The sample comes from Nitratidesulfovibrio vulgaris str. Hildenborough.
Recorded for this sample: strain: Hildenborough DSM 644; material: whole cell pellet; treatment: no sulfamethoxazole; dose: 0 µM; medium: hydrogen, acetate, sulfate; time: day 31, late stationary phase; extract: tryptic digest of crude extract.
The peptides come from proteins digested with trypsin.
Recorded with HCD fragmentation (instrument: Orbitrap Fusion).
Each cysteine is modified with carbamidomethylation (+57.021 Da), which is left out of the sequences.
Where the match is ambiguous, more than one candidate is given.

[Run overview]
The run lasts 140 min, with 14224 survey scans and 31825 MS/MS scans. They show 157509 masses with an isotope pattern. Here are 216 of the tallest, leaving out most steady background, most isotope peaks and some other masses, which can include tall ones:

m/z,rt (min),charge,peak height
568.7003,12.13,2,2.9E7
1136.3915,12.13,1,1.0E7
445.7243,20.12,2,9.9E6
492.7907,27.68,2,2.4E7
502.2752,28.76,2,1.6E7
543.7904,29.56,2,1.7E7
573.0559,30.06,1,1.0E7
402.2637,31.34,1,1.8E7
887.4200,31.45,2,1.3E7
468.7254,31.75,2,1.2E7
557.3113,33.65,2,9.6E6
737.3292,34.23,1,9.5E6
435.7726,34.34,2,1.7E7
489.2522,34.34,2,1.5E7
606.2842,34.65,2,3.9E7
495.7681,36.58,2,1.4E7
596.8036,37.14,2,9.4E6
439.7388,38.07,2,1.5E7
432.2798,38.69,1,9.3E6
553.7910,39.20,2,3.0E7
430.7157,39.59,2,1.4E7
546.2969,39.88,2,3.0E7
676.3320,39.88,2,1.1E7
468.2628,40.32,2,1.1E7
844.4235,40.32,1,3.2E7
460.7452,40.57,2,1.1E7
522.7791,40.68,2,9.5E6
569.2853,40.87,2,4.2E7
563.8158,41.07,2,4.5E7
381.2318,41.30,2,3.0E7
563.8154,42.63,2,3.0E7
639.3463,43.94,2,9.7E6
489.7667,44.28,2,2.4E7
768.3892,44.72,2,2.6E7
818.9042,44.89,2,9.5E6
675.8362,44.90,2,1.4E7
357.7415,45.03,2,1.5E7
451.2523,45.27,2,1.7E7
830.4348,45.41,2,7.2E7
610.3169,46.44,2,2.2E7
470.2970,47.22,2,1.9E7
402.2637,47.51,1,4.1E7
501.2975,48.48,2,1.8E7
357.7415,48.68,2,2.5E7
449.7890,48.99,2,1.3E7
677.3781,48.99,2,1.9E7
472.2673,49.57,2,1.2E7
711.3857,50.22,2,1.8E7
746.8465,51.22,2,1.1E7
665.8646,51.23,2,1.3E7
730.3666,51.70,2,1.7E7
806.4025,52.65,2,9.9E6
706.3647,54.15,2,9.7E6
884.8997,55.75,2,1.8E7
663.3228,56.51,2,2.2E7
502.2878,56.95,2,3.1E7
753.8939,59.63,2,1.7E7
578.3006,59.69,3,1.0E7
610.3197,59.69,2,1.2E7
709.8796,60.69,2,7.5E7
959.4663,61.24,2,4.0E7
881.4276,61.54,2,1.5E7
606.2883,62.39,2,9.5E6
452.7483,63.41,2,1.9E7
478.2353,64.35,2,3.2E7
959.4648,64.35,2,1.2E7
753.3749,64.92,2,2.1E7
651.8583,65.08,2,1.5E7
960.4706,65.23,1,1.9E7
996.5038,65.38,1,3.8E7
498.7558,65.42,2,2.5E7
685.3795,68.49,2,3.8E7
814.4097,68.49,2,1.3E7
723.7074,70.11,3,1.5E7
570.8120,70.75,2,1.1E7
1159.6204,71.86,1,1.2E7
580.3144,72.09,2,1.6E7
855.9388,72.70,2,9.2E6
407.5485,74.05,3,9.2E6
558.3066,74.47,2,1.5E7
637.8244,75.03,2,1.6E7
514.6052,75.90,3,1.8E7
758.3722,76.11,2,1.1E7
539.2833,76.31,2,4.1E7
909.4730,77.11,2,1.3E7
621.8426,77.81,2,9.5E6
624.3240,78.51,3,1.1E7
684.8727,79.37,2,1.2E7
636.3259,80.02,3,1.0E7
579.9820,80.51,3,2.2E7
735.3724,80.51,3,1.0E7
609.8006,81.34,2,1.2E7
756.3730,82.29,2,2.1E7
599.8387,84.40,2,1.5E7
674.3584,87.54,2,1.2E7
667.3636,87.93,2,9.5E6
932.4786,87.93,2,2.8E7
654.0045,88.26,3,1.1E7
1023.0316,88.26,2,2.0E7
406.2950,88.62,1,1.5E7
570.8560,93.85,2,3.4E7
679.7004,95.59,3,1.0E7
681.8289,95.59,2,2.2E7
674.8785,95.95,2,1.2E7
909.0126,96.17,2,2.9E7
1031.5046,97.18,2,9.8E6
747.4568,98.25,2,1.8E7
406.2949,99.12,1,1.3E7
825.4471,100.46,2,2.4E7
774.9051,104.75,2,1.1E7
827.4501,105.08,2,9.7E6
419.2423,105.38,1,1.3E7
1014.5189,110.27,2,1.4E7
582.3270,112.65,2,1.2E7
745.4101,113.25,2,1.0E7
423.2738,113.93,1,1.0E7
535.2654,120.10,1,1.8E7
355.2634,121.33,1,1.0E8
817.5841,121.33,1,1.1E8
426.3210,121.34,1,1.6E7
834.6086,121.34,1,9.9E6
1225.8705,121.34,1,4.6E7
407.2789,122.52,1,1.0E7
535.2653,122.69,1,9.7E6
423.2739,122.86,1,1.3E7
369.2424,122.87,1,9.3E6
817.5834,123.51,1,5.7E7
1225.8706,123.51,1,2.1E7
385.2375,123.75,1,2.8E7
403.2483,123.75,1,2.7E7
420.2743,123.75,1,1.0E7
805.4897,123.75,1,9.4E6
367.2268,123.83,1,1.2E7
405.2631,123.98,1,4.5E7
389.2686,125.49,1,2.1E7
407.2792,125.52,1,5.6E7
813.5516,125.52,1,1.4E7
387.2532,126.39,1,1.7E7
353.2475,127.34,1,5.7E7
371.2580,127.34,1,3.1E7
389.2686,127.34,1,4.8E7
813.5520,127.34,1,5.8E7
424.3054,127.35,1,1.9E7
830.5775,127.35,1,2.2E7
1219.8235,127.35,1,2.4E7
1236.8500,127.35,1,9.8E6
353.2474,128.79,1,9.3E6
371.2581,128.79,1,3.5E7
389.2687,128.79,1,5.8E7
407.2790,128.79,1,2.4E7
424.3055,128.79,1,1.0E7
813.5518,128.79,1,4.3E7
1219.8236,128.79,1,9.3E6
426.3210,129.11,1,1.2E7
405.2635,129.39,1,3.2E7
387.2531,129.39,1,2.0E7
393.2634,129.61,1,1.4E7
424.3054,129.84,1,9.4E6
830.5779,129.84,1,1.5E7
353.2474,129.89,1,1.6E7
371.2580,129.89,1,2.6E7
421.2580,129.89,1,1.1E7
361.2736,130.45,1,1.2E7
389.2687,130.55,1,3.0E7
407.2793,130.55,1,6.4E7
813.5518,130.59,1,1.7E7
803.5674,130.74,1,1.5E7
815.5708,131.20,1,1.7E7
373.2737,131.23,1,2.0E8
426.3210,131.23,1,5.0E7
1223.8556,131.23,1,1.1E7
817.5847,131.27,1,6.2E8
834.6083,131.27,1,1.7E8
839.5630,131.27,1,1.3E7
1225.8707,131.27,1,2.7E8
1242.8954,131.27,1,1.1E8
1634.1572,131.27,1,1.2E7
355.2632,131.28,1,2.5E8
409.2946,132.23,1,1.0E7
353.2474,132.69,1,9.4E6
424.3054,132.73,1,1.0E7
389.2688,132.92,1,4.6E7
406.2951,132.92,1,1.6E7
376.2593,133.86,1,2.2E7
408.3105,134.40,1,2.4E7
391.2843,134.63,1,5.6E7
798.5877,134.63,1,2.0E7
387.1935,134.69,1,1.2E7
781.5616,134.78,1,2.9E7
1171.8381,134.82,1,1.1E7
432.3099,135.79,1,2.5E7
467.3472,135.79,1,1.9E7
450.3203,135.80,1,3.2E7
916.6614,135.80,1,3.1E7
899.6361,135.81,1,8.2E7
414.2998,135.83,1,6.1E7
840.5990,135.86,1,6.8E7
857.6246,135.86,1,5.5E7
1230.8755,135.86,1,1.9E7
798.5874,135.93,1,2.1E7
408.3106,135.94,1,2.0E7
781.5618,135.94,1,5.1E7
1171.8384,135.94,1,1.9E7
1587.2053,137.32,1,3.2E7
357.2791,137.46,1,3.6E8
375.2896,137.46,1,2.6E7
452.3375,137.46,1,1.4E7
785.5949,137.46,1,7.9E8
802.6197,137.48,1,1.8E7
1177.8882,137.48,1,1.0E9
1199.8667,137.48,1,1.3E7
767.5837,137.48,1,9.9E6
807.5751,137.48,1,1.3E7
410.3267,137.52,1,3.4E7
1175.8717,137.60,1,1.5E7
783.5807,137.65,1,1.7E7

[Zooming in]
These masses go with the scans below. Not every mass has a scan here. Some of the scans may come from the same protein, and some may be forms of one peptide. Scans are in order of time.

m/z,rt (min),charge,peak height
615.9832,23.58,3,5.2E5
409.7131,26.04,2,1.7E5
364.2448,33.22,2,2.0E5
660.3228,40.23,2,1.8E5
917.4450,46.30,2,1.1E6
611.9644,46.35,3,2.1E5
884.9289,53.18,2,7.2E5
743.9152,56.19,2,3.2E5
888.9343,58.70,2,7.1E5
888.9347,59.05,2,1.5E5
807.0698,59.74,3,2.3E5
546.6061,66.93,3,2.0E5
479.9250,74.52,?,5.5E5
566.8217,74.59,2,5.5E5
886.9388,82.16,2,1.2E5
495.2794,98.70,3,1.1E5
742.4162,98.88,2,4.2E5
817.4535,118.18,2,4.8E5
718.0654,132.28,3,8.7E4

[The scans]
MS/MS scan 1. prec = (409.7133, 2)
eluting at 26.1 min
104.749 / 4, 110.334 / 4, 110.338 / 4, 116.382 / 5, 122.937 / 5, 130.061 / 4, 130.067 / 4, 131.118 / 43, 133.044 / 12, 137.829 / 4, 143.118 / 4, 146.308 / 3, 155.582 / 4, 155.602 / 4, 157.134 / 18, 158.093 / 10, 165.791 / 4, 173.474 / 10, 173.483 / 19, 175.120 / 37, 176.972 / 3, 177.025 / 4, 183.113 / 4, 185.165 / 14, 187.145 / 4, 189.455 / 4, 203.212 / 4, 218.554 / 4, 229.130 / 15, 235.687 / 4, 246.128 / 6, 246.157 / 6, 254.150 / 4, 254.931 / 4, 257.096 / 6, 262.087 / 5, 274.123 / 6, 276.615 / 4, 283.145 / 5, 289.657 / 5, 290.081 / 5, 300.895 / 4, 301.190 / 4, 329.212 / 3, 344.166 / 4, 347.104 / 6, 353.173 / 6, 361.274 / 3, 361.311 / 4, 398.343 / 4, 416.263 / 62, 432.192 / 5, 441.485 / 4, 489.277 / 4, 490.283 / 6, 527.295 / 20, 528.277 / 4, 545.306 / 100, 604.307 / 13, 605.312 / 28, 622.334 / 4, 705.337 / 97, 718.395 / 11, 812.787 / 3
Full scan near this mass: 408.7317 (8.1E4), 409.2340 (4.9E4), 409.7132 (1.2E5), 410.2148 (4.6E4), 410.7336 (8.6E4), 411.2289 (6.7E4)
Ions assigned:
m/z 175.120: y1
m/z 246.157: y2
m/z 416.263: y4
m/z 545.306: y5
m/z 705.337: y6
m/z 353.173: y6²⁺
m/z 274.123: b2
m/z 158.093: y1-NH3
m/z 229.130: y2-NH3
m/z 527.295: y5-H2O
m/z 528.277: y5-NH3
m/z 344.166: y6-H2O²⁺
m/z 246.128: a2
m/z 262.087: internal CE-CO
m/z 290.081: internal CE
m/z 347.104: internal CEG
m/z 133.044: C(cam) immonium
Peptide: LCEGLAR (good)

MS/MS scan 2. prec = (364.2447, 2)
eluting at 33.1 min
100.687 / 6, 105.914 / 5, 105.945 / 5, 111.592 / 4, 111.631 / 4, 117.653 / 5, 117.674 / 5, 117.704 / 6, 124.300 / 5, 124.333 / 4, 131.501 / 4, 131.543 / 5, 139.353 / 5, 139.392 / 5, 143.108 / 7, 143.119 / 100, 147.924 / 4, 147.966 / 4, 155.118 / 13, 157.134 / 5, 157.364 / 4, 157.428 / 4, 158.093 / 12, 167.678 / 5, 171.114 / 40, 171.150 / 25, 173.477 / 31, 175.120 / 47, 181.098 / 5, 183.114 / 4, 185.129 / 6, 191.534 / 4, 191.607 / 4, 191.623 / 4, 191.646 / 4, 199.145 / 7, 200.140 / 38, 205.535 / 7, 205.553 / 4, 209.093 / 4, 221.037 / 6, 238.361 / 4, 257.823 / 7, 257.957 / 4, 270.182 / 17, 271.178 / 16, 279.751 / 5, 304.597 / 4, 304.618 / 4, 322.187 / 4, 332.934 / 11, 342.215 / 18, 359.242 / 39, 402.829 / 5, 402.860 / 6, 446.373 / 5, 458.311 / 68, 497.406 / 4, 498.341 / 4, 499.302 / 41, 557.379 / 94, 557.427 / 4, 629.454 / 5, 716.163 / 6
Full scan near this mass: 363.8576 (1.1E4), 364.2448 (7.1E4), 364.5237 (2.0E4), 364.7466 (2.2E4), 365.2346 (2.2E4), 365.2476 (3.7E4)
Ions assigned:
m/z 175.120: y1
m/z 359.242: y3
m/z 458.311: y4
m/z 557.379: y5
m/z 171.114: b2
m/z 270.182: b3
m/z 158.093: y1-NH3
m/z 271.178: y2-NH3
m/z 342.215: y3-NH3
m/z 143.119: a2
m/z 157.134: internal AL-CO
m/z 171.150: internal VV-CO
m/z 185.129: internal AL
m/z 199.145: internal VV
Peptide: AVVVALR (tentative)

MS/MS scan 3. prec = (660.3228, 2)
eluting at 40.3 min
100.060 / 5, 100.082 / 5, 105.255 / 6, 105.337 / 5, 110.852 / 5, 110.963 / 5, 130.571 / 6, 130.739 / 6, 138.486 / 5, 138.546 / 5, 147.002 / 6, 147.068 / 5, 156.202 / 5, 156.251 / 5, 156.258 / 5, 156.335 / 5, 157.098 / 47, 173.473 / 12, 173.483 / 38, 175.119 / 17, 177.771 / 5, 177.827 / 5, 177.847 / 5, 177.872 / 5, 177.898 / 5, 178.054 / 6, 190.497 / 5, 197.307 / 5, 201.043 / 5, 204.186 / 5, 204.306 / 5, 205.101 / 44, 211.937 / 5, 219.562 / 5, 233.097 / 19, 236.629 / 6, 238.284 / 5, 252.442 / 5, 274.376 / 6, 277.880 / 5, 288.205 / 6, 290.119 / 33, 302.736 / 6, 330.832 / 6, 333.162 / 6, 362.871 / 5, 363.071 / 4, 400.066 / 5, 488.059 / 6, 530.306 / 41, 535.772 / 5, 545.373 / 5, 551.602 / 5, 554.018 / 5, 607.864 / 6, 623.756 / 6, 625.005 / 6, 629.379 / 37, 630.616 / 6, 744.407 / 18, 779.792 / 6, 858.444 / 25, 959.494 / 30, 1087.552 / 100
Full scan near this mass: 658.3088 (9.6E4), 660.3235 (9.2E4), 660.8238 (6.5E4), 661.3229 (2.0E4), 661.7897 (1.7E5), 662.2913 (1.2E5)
Ions assigned:
m/z 175.119: y1
m/z 288.205: y2
m/z 530.306: y5
m/z 629.379: y6
m/z 744.407: y7
m/z 858.444: y8
m/z 959.494: y9
m/z 1087.552: y11
m/z 233.097: b2
m/z 290.119: b3
m/z 535.772: y11-NH3²⁺
m/z 205.101: a2
m/z 157.098: internal VG
Peptide: TMGATNDVGNAIR (firm)

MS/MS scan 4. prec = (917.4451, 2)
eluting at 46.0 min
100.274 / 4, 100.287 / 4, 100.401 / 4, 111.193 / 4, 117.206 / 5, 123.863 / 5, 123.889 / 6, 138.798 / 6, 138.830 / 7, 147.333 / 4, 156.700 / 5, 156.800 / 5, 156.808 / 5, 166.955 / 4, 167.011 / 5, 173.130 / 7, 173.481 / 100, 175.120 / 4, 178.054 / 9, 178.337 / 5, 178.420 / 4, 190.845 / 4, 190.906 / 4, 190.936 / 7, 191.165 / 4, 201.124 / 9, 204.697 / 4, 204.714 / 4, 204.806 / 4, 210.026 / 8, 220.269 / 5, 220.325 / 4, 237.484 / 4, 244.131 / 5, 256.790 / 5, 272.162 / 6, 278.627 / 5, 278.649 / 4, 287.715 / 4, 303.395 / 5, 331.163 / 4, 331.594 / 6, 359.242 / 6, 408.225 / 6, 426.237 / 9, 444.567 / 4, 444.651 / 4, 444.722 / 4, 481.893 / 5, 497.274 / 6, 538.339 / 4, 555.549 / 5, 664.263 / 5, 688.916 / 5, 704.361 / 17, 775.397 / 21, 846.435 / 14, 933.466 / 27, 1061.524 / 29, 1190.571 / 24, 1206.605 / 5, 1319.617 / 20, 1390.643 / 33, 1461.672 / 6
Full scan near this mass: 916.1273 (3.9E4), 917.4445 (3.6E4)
Ions assigned:
m/z 175.120: y1
m/z 359.242: y3
m/z 704.361: y6
m/z 775.397: y7
m/z 846.435: y8
m/z 933.466: y9
m/z 1061.524: y10
m/z 1190.571: y11
m/z 1319.617: y12
m/z 1390.643: y13
m/z 201.124: b2
m/z 272.162: b3
m/z 426.237: b5-H2O
m/z 497.274: b6-H2O
m/z 173.130: a2
m/z 244.131: internal ATA
Peptide: SIATAAEEQSAASEQ(deam)IAR (good)

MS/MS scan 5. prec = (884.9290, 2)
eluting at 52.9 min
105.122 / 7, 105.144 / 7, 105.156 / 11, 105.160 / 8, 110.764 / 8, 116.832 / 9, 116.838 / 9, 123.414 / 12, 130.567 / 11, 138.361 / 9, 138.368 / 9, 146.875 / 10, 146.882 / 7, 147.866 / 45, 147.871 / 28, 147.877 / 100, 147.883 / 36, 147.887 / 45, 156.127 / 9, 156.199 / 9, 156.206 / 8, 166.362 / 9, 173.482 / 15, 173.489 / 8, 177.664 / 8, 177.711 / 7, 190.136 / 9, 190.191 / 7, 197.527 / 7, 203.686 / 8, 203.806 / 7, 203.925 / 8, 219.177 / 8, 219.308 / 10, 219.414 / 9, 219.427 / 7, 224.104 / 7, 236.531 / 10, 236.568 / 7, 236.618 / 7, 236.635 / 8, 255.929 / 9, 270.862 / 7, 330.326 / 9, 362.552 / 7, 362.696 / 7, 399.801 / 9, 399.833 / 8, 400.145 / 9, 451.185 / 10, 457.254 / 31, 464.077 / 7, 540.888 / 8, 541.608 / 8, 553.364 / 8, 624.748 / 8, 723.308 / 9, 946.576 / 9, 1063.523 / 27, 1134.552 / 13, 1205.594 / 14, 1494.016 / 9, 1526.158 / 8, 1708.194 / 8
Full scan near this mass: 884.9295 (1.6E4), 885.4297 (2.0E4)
Ions assigned:
m/z 457.254: y4
m/z 1063.523: y10
m/z 1134.552: y11
m/z 1205.594: y12
m/z 451.185: b4
Peptide: YTGEIAAGDFSTVPQGR (good)

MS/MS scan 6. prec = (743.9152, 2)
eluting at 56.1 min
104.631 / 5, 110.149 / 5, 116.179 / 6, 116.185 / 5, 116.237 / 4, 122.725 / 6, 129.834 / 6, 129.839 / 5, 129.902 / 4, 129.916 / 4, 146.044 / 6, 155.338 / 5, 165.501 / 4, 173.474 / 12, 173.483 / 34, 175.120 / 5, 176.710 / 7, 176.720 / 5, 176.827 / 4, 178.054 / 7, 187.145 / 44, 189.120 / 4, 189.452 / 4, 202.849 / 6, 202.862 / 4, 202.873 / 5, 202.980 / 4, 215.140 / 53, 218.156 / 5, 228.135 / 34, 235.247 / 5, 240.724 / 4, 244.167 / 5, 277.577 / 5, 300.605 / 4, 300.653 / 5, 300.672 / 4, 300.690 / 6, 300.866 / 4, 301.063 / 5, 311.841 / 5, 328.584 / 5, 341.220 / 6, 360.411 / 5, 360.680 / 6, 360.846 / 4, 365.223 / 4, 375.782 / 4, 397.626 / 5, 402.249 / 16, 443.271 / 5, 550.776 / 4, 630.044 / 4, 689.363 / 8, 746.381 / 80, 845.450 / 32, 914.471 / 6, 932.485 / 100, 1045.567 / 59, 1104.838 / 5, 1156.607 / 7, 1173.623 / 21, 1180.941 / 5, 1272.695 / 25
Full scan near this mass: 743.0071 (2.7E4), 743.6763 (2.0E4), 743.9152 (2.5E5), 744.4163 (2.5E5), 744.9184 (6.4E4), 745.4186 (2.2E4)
Ions assigned:
m/z 175.120: y1
m/z 402.249: y3
m/z 689.363: y6
m/z 746.381: y7
m/z 845.450: y8
m/z 932.485: y9
m/z 1045.567: y10
m/z 1173.623: y11
m/z 1272.695: y12
m/z 215.140: b2
m/z 914.471: y9-H2O
m/z 1156.607: y11-NH3
m/z 187.145: a2
m/z 228.135: internal VQ
m/z 341.220: internal IVQ
Peptide: TIVQLSVGTADQVR (firm)

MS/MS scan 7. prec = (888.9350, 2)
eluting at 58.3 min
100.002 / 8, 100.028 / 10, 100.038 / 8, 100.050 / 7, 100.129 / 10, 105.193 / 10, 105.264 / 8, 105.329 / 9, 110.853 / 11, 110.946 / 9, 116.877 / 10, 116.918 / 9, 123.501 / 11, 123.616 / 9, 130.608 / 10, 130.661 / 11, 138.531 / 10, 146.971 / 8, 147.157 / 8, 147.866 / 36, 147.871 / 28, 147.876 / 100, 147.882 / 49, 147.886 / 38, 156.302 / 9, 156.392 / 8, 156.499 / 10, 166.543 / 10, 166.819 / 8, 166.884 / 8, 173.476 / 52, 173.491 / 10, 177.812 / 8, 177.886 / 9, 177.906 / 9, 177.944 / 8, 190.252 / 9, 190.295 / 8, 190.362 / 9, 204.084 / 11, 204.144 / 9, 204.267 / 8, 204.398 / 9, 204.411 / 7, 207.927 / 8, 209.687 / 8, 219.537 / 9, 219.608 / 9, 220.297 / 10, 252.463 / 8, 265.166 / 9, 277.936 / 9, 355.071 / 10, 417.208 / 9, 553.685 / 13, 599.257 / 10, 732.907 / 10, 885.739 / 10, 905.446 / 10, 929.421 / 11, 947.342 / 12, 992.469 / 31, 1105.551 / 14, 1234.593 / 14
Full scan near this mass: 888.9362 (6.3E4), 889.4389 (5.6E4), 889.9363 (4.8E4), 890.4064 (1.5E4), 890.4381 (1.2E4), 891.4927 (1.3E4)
Ions assigned:
m/z 905.446: y8
m/z 992.469: y9
m/z 1105.551: y10
m/z 1234.593: y11
Peptide: LSAAAEELSAQIDESSR (good)

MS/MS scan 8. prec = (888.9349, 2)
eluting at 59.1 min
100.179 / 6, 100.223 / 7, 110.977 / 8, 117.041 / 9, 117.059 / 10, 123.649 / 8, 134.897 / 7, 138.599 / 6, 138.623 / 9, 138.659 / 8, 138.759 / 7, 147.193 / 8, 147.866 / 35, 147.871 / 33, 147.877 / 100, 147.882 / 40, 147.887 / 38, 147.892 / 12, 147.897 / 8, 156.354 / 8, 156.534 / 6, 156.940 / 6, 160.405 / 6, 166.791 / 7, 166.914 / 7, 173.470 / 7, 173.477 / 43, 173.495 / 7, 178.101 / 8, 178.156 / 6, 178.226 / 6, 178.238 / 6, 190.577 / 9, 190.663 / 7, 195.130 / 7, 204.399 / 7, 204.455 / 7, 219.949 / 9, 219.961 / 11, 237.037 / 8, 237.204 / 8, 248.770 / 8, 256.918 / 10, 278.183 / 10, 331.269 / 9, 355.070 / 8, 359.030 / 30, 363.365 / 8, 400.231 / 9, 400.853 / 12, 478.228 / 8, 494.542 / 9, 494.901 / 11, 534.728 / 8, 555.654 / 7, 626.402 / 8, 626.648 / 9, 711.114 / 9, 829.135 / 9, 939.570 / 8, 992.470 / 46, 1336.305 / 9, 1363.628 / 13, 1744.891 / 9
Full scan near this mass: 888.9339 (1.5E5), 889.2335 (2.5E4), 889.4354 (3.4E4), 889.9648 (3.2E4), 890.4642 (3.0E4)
Ions assigned:
m/z 478.228: y4
m/z 992.470: y9
m/z 1363.628: y12
Peptide: LSAAAEELSAQIDESSR (tentative)

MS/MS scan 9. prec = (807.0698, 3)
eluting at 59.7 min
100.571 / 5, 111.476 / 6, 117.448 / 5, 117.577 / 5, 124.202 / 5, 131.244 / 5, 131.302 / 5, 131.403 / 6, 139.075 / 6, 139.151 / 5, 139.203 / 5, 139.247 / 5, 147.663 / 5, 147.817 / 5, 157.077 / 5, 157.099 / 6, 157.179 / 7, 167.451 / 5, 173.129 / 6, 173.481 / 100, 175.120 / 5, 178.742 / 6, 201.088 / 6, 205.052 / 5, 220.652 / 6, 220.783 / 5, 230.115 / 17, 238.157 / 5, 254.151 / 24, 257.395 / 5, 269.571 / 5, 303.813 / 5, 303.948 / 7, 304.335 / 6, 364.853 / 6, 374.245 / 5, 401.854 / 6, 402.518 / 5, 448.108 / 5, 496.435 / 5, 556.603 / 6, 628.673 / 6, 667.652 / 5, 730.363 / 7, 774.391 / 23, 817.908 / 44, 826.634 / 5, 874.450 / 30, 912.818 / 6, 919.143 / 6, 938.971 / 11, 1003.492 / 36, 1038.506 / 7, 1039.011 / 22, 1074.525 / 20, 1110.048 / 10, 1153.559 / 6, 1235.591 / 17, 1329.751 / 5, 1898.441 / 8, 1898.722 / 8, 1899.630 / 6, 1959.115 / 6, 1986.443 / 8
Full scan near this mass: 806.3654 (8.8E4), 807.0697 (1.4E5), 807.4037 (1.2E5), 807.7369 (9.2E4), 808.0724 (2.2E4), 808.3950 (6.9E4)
Ions assigned:
m/z 374.245: y3
m/z 1235.591: y11
m/z 774.391: y14²⁺
m/z 817.908: y15²⁺
m/z 874.450: y16²⁺
m/z 938.971: y17²⁺
m/z 1003.492: y18²⁺
m/z 1039.011: y19²⁺
m/z 1074.525: y20²⁺
m/z 1110.048: y21²⁺
m/z 1153.559: y22²⁺
m/z 730.363: y13-NH3²⁺
m/z 254.151: b3-H2O
m/z 173.129: a2
m/z 201.088: internal AE
m/z 230.115: internal SAA
Peptide: LSAAAEELSAQIDESSRGTEVQK (firm)

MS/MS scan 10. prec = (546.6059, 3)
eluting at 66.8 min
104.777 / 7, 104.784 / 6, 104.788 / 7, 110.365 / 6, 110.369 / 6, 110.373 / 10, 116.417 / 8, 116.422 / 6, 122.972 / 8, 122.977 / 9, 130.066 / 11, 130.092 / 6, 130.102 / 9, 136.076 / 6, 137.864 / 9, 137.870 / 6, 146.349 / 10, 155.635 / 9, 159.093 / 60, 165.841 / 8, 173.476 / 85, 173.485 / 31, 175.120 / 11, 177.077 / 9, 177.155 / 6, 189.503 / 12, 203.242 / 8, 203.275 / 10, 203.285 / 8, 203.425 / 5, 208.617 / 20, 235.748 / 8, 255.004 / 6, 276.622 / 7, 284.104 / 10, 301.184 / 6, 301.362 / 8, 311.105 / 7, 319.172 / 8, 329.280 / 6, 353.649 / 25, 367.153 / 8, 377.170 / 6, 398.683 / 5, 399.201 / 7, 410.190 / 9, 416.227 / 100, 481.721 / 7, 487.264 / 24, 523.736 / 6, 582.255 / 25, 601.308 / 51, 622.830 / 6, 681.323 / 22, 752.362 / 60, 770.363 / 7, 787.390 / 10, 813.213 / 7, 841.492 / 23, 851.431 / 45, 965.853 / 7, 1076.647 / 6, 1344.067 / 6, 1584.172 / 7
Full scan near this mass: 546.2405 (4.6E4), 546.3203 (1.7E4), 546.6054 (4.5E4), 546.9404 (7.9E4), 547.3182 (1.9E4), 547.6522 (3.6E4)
Ions assigned:
m/z 175.120: y1
m/z 319.172: y3
m/z 416.227: y4
m/z 208.617: y4²⁺
m/z 487.264: y5
m/z 601.308: y6
m/z 787.390: y7
m/z 582.255: b5
m/z 681.323: b6
m/z 752.362: b7
m/z 851.431: b8
m/z 399.201: y4-NH3
m/z 770.363: y7-NH3
m/z 159.093: W immonium
Peptide: TDLHDVAVWNAPSGR (firm)

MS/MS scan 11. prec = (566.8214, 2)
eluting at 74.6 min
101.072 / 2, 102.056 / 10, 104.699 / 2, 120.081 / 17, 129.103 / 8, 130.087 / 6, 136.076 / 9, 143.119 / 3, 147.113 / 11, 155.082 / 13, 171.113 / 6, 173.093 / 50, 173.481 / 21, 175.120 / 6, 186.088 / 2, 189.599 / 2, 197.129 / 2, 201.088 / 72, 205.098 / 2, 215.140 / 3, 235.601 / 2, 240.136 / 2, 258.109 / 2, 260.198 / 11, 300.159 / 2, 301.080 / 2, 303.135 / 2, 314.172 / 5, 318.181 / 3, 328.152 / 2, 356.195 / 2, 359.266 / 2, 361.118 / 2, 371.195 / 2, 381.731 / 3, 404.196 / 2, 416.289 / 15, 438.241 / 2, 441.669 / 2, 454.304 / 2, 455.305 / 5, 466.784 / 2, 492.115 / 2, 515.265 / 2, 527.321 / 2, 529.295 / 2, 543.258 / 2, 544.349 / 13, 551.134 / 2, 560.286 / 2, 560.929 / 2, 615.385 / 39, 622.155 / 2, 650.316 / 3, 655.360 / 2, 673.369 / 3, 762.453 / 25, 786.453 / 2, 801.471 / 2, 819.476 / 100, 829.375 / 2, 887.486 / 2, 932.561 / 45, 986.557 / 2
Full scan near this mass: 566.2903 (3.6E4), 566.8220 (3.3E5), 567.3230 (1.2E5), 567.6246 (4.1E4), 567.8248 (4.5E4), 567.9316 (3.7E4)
Ions assigned:
m/z 147.113: y1
m/z 260.198: y2
m/z 359.266: y3
m/z 416.289: y4
m/z 544.349: y5
m/z 615.385: y6
m/z 762.453: y7
m/z 381.731: y7²⁺
m/z 819.476: y8
m/z 932.561: y9
m/z 466.784: y9²⁺
m/z 201.088: b2
m/z 314.172: b3
m/z 371.195: b4
m/z 129.103: y1-H2O
m/z 130.087: y1-NH3
m/z 527.321: y5-NH3
m/z 173.093: a2
m/z 143.119: internal LG-CO
m/z 171.113: internal LG
m/z 186.088: internal QG
m/z 205.098: internal GF
m/z 300.159: internal ELG
m/z 318.181: internal LGF
m/z 356.195: internal AQGV
m/z 404.196: internal GFAQ
m/z 101.072: Q immonium
m/z 102.056: E immonium
m/z 120.081: F immonium
Peptide: AELGFAQGVLK (firm)

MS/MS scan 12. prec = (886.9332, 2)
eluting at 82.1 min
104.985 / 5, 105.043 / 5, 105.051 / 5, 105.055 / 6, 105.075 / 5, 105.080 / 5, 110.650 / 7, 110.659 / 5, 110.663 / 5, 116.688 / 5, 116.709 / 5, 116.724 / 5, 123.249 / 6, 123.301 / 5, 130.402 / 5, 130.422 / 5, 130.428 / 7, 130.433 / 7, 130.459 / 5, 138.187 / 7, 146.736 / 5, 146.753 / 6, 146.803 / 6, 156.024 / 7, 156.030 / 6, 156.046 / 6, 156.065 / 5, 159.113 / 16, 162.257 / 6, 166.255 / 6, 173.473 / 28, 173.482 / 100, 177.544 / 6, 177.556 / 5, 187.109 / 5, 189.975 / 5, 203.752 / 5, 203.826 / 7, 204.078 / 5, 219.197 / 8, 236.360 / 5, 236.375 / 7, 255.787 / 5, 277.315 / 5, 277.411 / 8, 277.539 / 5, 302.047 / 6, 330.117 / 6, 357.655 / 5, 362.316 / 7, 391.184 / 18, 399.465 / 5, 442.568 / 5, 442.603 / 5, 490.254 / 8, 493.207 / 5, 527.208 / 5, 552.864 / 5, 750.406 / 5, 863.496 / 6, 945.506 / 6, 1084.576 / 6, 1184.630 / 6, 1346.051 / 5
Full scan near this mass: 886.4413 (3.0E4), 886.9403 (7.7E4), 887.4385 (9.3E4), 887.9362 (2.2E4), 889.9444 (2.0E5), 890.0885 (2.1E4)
Ions assigned:
m/z 391.184: y3
m/z 490.254: y4
m/z 750.406: y6
m/z 863.496: y7
m/z 1184.630: y10
m/z 187.109: b2
m/z 159.113: a2
Peptide: SVTN(deam)GETGYLFLVDEK (fair)

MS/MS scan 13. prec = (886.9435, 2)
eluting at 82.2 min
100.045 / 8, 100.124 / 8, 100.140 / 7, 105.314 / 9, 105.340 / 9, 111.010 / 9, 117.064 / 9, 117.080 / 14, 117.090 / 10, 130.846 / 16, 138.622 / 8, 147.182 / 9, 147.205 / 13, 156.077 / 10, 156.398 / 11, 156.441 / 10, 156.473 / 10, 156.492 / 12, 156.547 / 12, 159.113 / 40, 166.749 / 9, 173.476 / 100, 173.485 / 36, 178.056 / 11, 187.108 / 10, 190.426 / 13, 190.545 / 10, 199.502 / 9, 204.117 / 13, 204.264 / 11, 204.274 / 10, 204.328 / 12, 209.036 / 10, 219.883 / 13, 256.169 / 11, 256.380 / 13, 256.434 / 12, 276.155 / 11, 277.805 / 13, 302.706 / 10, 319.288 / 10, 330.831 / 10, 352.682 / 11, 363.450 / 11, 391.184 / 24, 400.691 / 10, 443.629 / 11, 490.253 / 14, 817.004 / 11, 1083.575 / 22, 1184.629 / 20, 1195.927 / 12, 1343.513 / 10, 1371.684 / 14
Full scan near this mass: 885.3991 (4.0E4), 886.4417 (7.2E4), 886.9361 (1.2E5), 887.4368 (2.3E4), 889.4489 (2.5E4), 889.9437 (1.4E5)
Ions assigned:
m/z 276.155: y2
m/z 391.184: y3
m/z 490.253: y4
m/z 1083.575: y9
m/z 1184.629: y10
m/z 187.108: b2
m/z 159.113: a2
Peptide: SVTNGETGYLFLVDEK selected as M+1 (good)

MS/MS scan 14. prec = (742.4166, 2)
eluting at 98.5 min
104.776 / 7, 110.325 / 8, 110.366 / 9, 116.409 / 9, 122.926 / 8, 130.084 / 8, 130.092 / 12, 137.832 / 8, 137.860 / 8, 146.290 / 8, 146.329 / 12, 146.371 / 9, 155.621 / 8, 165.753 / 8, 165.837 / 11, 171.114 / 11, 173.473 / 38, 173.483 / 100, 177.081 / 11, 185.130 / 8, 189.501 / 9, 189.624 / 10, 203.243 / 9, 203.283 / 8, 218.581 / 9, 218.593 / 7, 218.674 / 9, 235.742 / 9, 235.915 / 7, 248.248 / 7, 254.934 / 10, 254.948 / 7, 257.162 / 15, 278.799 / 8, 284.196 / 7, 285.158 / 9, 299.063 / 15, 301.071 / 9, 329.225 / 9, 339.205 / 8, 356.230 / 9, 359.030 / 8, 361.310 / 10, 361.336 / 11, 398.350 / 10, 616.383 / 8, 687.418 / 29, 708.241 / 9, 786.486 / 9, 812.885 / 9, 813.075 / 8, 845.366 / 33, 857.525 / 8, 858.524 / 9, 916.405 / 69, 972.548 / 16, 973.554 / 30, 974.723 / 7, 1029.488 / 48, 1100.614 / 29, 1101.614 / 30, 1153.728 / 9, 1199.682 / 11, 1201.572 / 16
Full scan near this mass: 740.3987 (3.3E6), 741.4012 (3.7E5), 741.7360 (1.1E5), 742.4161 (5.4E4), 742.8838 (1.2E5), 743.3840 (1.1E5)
Ions assigned:
m/z 616.383: y6
m/z 687.418: y7
m/z 786.486: y8
m/z 857.525: y9
m/z 972.548: y10
m/z 1100.614: y11
m/z 1199.682: y12
m/z 285.158: b4
m/z 257.162: a4
m/z 1101.614: y11 iso1
Peptide: GAGVVQDAVASIGALR (good)
Probably co-isolated: VALTALACAEYFR [z=2] - b2 171.114, b3 284.196, y6 845.366, y7 916.405, y8 1029.488, y10 1201.572

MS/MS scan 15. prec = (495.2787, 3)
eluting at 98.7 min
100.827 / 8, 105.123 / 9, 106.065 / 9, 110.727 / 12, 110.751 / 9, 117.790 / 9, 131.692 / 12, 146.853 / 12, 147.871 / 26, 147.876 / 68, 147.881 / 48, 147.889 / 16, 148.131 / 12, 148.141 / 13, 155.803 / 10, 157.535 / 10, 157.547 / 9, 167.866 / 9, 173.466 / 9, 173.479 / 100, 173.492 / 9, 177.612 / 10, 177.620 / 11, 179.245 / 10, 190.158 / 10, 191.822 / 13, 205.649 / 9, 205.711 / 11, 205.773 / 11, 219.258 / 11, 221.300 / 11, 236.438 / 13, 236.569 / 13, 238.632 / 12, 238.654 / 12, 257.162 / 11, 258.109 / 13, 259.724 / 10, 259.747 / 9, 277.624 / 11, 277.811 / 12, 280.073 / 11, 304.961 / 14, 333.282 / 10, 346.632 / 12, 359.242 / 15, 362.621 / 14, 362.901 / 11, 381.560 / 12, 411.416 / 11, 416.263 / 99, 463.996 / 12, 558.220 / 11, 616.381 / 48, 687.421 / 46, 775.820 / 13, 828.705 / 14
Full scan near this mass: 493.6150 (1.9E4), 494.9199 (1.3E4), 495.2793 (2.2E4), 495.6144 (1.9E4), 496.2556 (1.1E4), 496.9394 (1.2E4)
Ions assigned:
m/z 359.242: y3
m/z 416.263: y4
m/z 616.381: y6
m/z 687.421: y7
Peptide: GAGVVQDAVASIGALR (good)

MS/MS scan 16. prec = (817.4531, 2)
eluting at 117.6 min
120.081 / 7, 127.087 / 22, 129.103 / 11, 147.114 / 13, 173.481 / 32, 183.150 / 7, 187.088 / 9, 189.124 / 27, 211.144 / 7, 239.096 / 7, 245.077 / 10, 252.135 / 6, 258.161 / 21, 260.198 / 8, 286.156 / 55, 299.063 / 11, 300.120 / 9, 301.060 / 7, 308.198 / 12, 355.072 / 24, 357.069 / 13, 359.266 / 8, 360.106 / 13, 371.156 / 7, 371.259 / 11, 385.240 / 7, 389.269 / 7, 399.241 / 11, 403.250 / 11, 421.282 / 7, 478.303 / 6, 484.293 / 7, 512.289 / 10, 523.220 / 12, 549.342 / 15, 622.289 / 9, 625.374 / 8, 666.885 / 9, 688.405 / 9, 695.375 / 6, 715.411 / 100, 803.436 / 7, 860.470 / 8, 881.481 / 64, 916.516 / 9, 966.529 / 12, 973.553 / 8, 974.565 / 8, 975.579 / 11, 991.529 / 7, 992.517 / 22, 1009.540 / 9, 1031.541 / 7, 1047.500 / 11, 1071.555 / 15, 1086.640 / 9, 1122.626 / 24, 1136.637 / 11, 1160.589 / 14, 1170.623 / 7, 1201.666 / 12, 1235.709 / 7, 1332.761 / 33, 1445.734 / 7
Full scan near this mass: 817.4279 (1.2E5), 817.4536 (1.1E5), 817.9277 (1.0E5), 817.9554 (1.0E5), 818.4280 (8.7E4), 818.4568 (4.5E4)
Ions assigned:
m/z 147.114: y1
m/z 260.198: y2
m/z 359.266: y3
m/z 881.481: y7
m/z 1009.540: y8
m/z 1122.626: y9
m/z 1235.709: y10
m/z 1332.761: y11
m/z 666.885: y11²⁺
m/z 715.411: y12²⁺
m/z 512.289: b5
m/z 625.374: b6
m/z 129.103: y1-H2O
m/z 991.529: y8-H2O
m/z 992.517: y8-NH3
m/z 187.088: b2-H2O
m/z 484.293: a5
m/z 252.135: internal GPP
m/z 308.198: internal PPI
m/z 421.282: internal PPIL
m/z 523.220: internal PFYD
m/z 549.342: internal PPILQ
m/z 622.289: internal PFYDV
m/z 120.081: F immonium
Peptide: FGPPILQPFYDVLK (firm)

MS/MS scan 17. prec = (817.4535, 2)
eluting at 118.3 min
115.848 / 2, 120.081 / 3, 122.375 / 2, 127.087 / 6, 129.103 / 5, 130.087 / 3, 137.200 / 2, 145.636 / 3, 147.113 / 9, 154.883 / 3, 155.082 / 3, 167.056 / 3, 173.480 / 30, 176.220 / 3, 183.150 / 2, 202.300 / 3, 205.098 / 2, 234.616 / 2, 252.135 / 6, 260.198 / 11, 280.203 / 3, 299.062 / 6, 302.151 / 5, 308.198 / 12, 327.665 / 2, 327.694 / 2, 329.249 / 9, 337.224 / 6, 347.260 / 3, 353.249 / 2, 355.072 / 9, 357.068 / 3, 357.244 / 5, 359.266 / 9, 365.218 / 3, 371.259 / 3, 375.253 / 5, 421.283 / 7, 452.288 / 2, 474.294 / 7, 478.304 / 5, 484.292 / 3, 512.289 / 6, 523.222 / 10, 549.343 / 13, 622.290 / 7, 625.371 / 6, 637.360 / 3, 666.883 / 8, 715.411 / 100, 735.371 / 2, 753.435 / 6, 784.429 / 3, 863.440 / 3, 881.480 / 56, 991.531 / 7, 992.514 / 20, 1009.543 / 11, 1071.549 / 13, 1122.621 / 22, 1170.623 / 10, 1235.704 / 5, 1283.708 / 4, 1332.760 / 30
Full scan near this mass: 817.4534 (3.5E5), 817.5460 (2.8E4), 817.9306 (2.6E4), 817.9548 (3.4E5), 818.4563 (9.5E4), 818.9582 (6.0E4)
Same precursor as scan 16. Shared peaks include that scan's y3, y7, y8, y9, y10, y11, y11²⁺ and y12²⁺.
Ions assigned:
m/z 147.113: y1
m/z 260.198: y2
m/z 359.266: y3
m/z 474.294: y4
m/z 637.360: y5
m/z 784.429: y6
m/z 881.480: y7
m/z 1009.543: y8
m/z 1122.621: y9
m/z 1235.704: y10
m/z 1332.760: y11
m/z 666.883: y11²⁺
m/z 715.411: y12²⁺
m/z 205.098: b2
m/z 302.151: b3
m/z 512.289: b5
m/z 625.371: b6
m/z 753.435: b7
m/z 129.103: y1-H2O
m/z 130.087: y1-NH3
m/z 991.531: y8-H2O
m/z 992.514: y8-NH3
m/z 484.292: a5
m/z 127.087: internal GP-CO
m/z 155.082: internal GP
m/z 252.135: internal GPP
m/z 308.198: internal PPI
m/z 365.218: internal GPPI
m/z 421.283: internal PPIL
m/z 452.288: internal PILQ
m/z 523.222: internal PFYD
m/z 549.343: internal PPILQ
m/z 622.290: internal PFYDV
m/z 735.371: internal PFYDVL
m/z 120.081: F immonium
Peptide: FGPPILQPFYDVLK (firm)

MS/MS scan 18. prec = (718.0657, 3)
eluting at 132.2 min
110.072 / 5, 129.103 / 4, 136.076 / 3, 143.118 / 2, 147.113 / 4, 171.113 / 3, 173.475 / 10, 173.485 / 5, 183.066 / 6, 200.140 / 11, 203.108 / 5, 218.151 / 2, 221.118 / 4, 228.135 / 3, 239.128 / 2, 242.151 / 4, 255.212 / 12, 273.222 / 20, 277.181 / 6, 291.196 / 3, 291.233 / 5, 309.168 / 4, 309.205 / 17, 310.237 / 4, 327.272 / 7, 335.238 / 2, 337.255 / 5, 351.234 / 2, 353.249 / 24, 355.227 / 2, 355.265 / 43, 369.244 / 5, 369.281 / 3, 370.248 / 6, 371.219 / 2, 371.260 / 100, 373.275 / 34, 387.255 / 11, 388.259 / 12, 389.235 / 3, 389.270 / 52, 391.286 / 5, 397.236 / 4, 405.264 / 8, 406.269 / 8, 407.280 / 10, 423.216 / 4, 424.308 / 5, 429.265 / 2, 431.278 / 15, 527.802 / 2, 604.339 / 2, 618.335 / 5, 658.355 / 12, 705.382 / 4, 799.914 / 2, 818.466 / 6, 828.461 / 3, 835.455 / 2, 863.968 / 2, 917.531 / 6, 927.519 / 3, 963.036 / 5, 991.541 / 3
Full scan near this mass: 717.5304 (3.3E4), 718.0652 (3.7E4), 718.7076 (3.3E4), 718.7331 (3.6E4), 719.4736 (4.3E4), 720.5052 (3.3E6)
Ions assigned: -
Peptide: no peptide assigned

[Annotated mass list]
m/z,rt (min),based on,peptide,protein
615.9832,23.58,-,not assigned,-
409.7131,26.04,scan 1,LCEGLAR,Methyl-accepting chemotaxis protein (Q729Q4)
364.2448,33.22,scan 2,AVVVALR (uncertain),"Methyl-accepting chemotaxis protein (Q729Q4), if the peptide is right"
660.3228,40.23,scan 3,TMGATNDVGNAIR,Methyl-accepting chemotaxis protein (Q729Q4)
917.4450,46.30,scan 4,SIATAAEEQSAASEQ(deam)IAR,Methyl-accepting chemotaxis protein (Q729Q4)
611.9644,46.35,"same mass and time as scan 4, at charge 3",SIATAAEEQSAASEQ(deam)IAR,Methyl-accepting chemotaxis protein (Q729Q4)
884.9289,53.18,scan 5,YTGEIAAGDFSTVPQGR,Methyl-accepting chemotaxis protein (Q729Q4)
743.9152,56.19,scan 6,TIVQLSVGTADQVR,Methyl-accepting chemotaxis protein (Q729Q4)
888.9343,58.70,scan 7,LSAAAEELSAQIDESSR,Methyl-accepting chemotaxis protein (Q729Q4)
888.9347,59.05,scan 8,LSAAAEELSAQIDESSR (uncertain),"Methyl-accepting chemotaxis protein (Q729Q4), if the peptide is right"
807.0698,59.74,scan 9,LSAAAEELSAQIDESSRGTEVQK,Methyl-accepting chemotaxis protein (Q729Q4)
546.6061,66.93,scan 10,TDLHDVAVWNAPSGR,Methyl-accepting chemotaxis protein (Q729Q4)
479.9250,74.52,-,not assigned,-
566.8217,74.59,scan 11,AELGFAQGVLK,Methyl-accepting chemotaxis protein (Q729Q4)
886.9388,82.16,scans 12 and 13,SVTNGETGYLFLVDEK selected as M+1,Methyl-accepting chemotaxis protein (Q729Q4)
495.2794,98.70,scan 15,GAGVVQDAVASIGALR,Methyl-accepting chemotaxis protein (Q729Q4)
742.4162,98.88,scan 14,GAGVVQDAVASIGALR,Methyl-accepting chemotaxis protein (Q729Q4)
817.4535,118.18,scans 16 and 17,FGPPILQPFYDVLK,"Ech hydrogenase, subunit EchB, putative (Q72EY5)"
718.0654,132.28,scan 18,not assigned,-

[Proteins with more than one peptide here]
- Scans 1, 3, 4, 5, 6, 7, 9, 10, 11, 13, 14 and 15: 11 peptides of Methyl-accepting chemotaxis protein (DVU_2295, Q729Q4). These scans cover residues 71-77, 202-217, 326-342, 363-373, 435-449, 508-530, 571-586, 655-667 and 703-734 of its 776 residues. Scans 2, 8 and 12 may belong here too.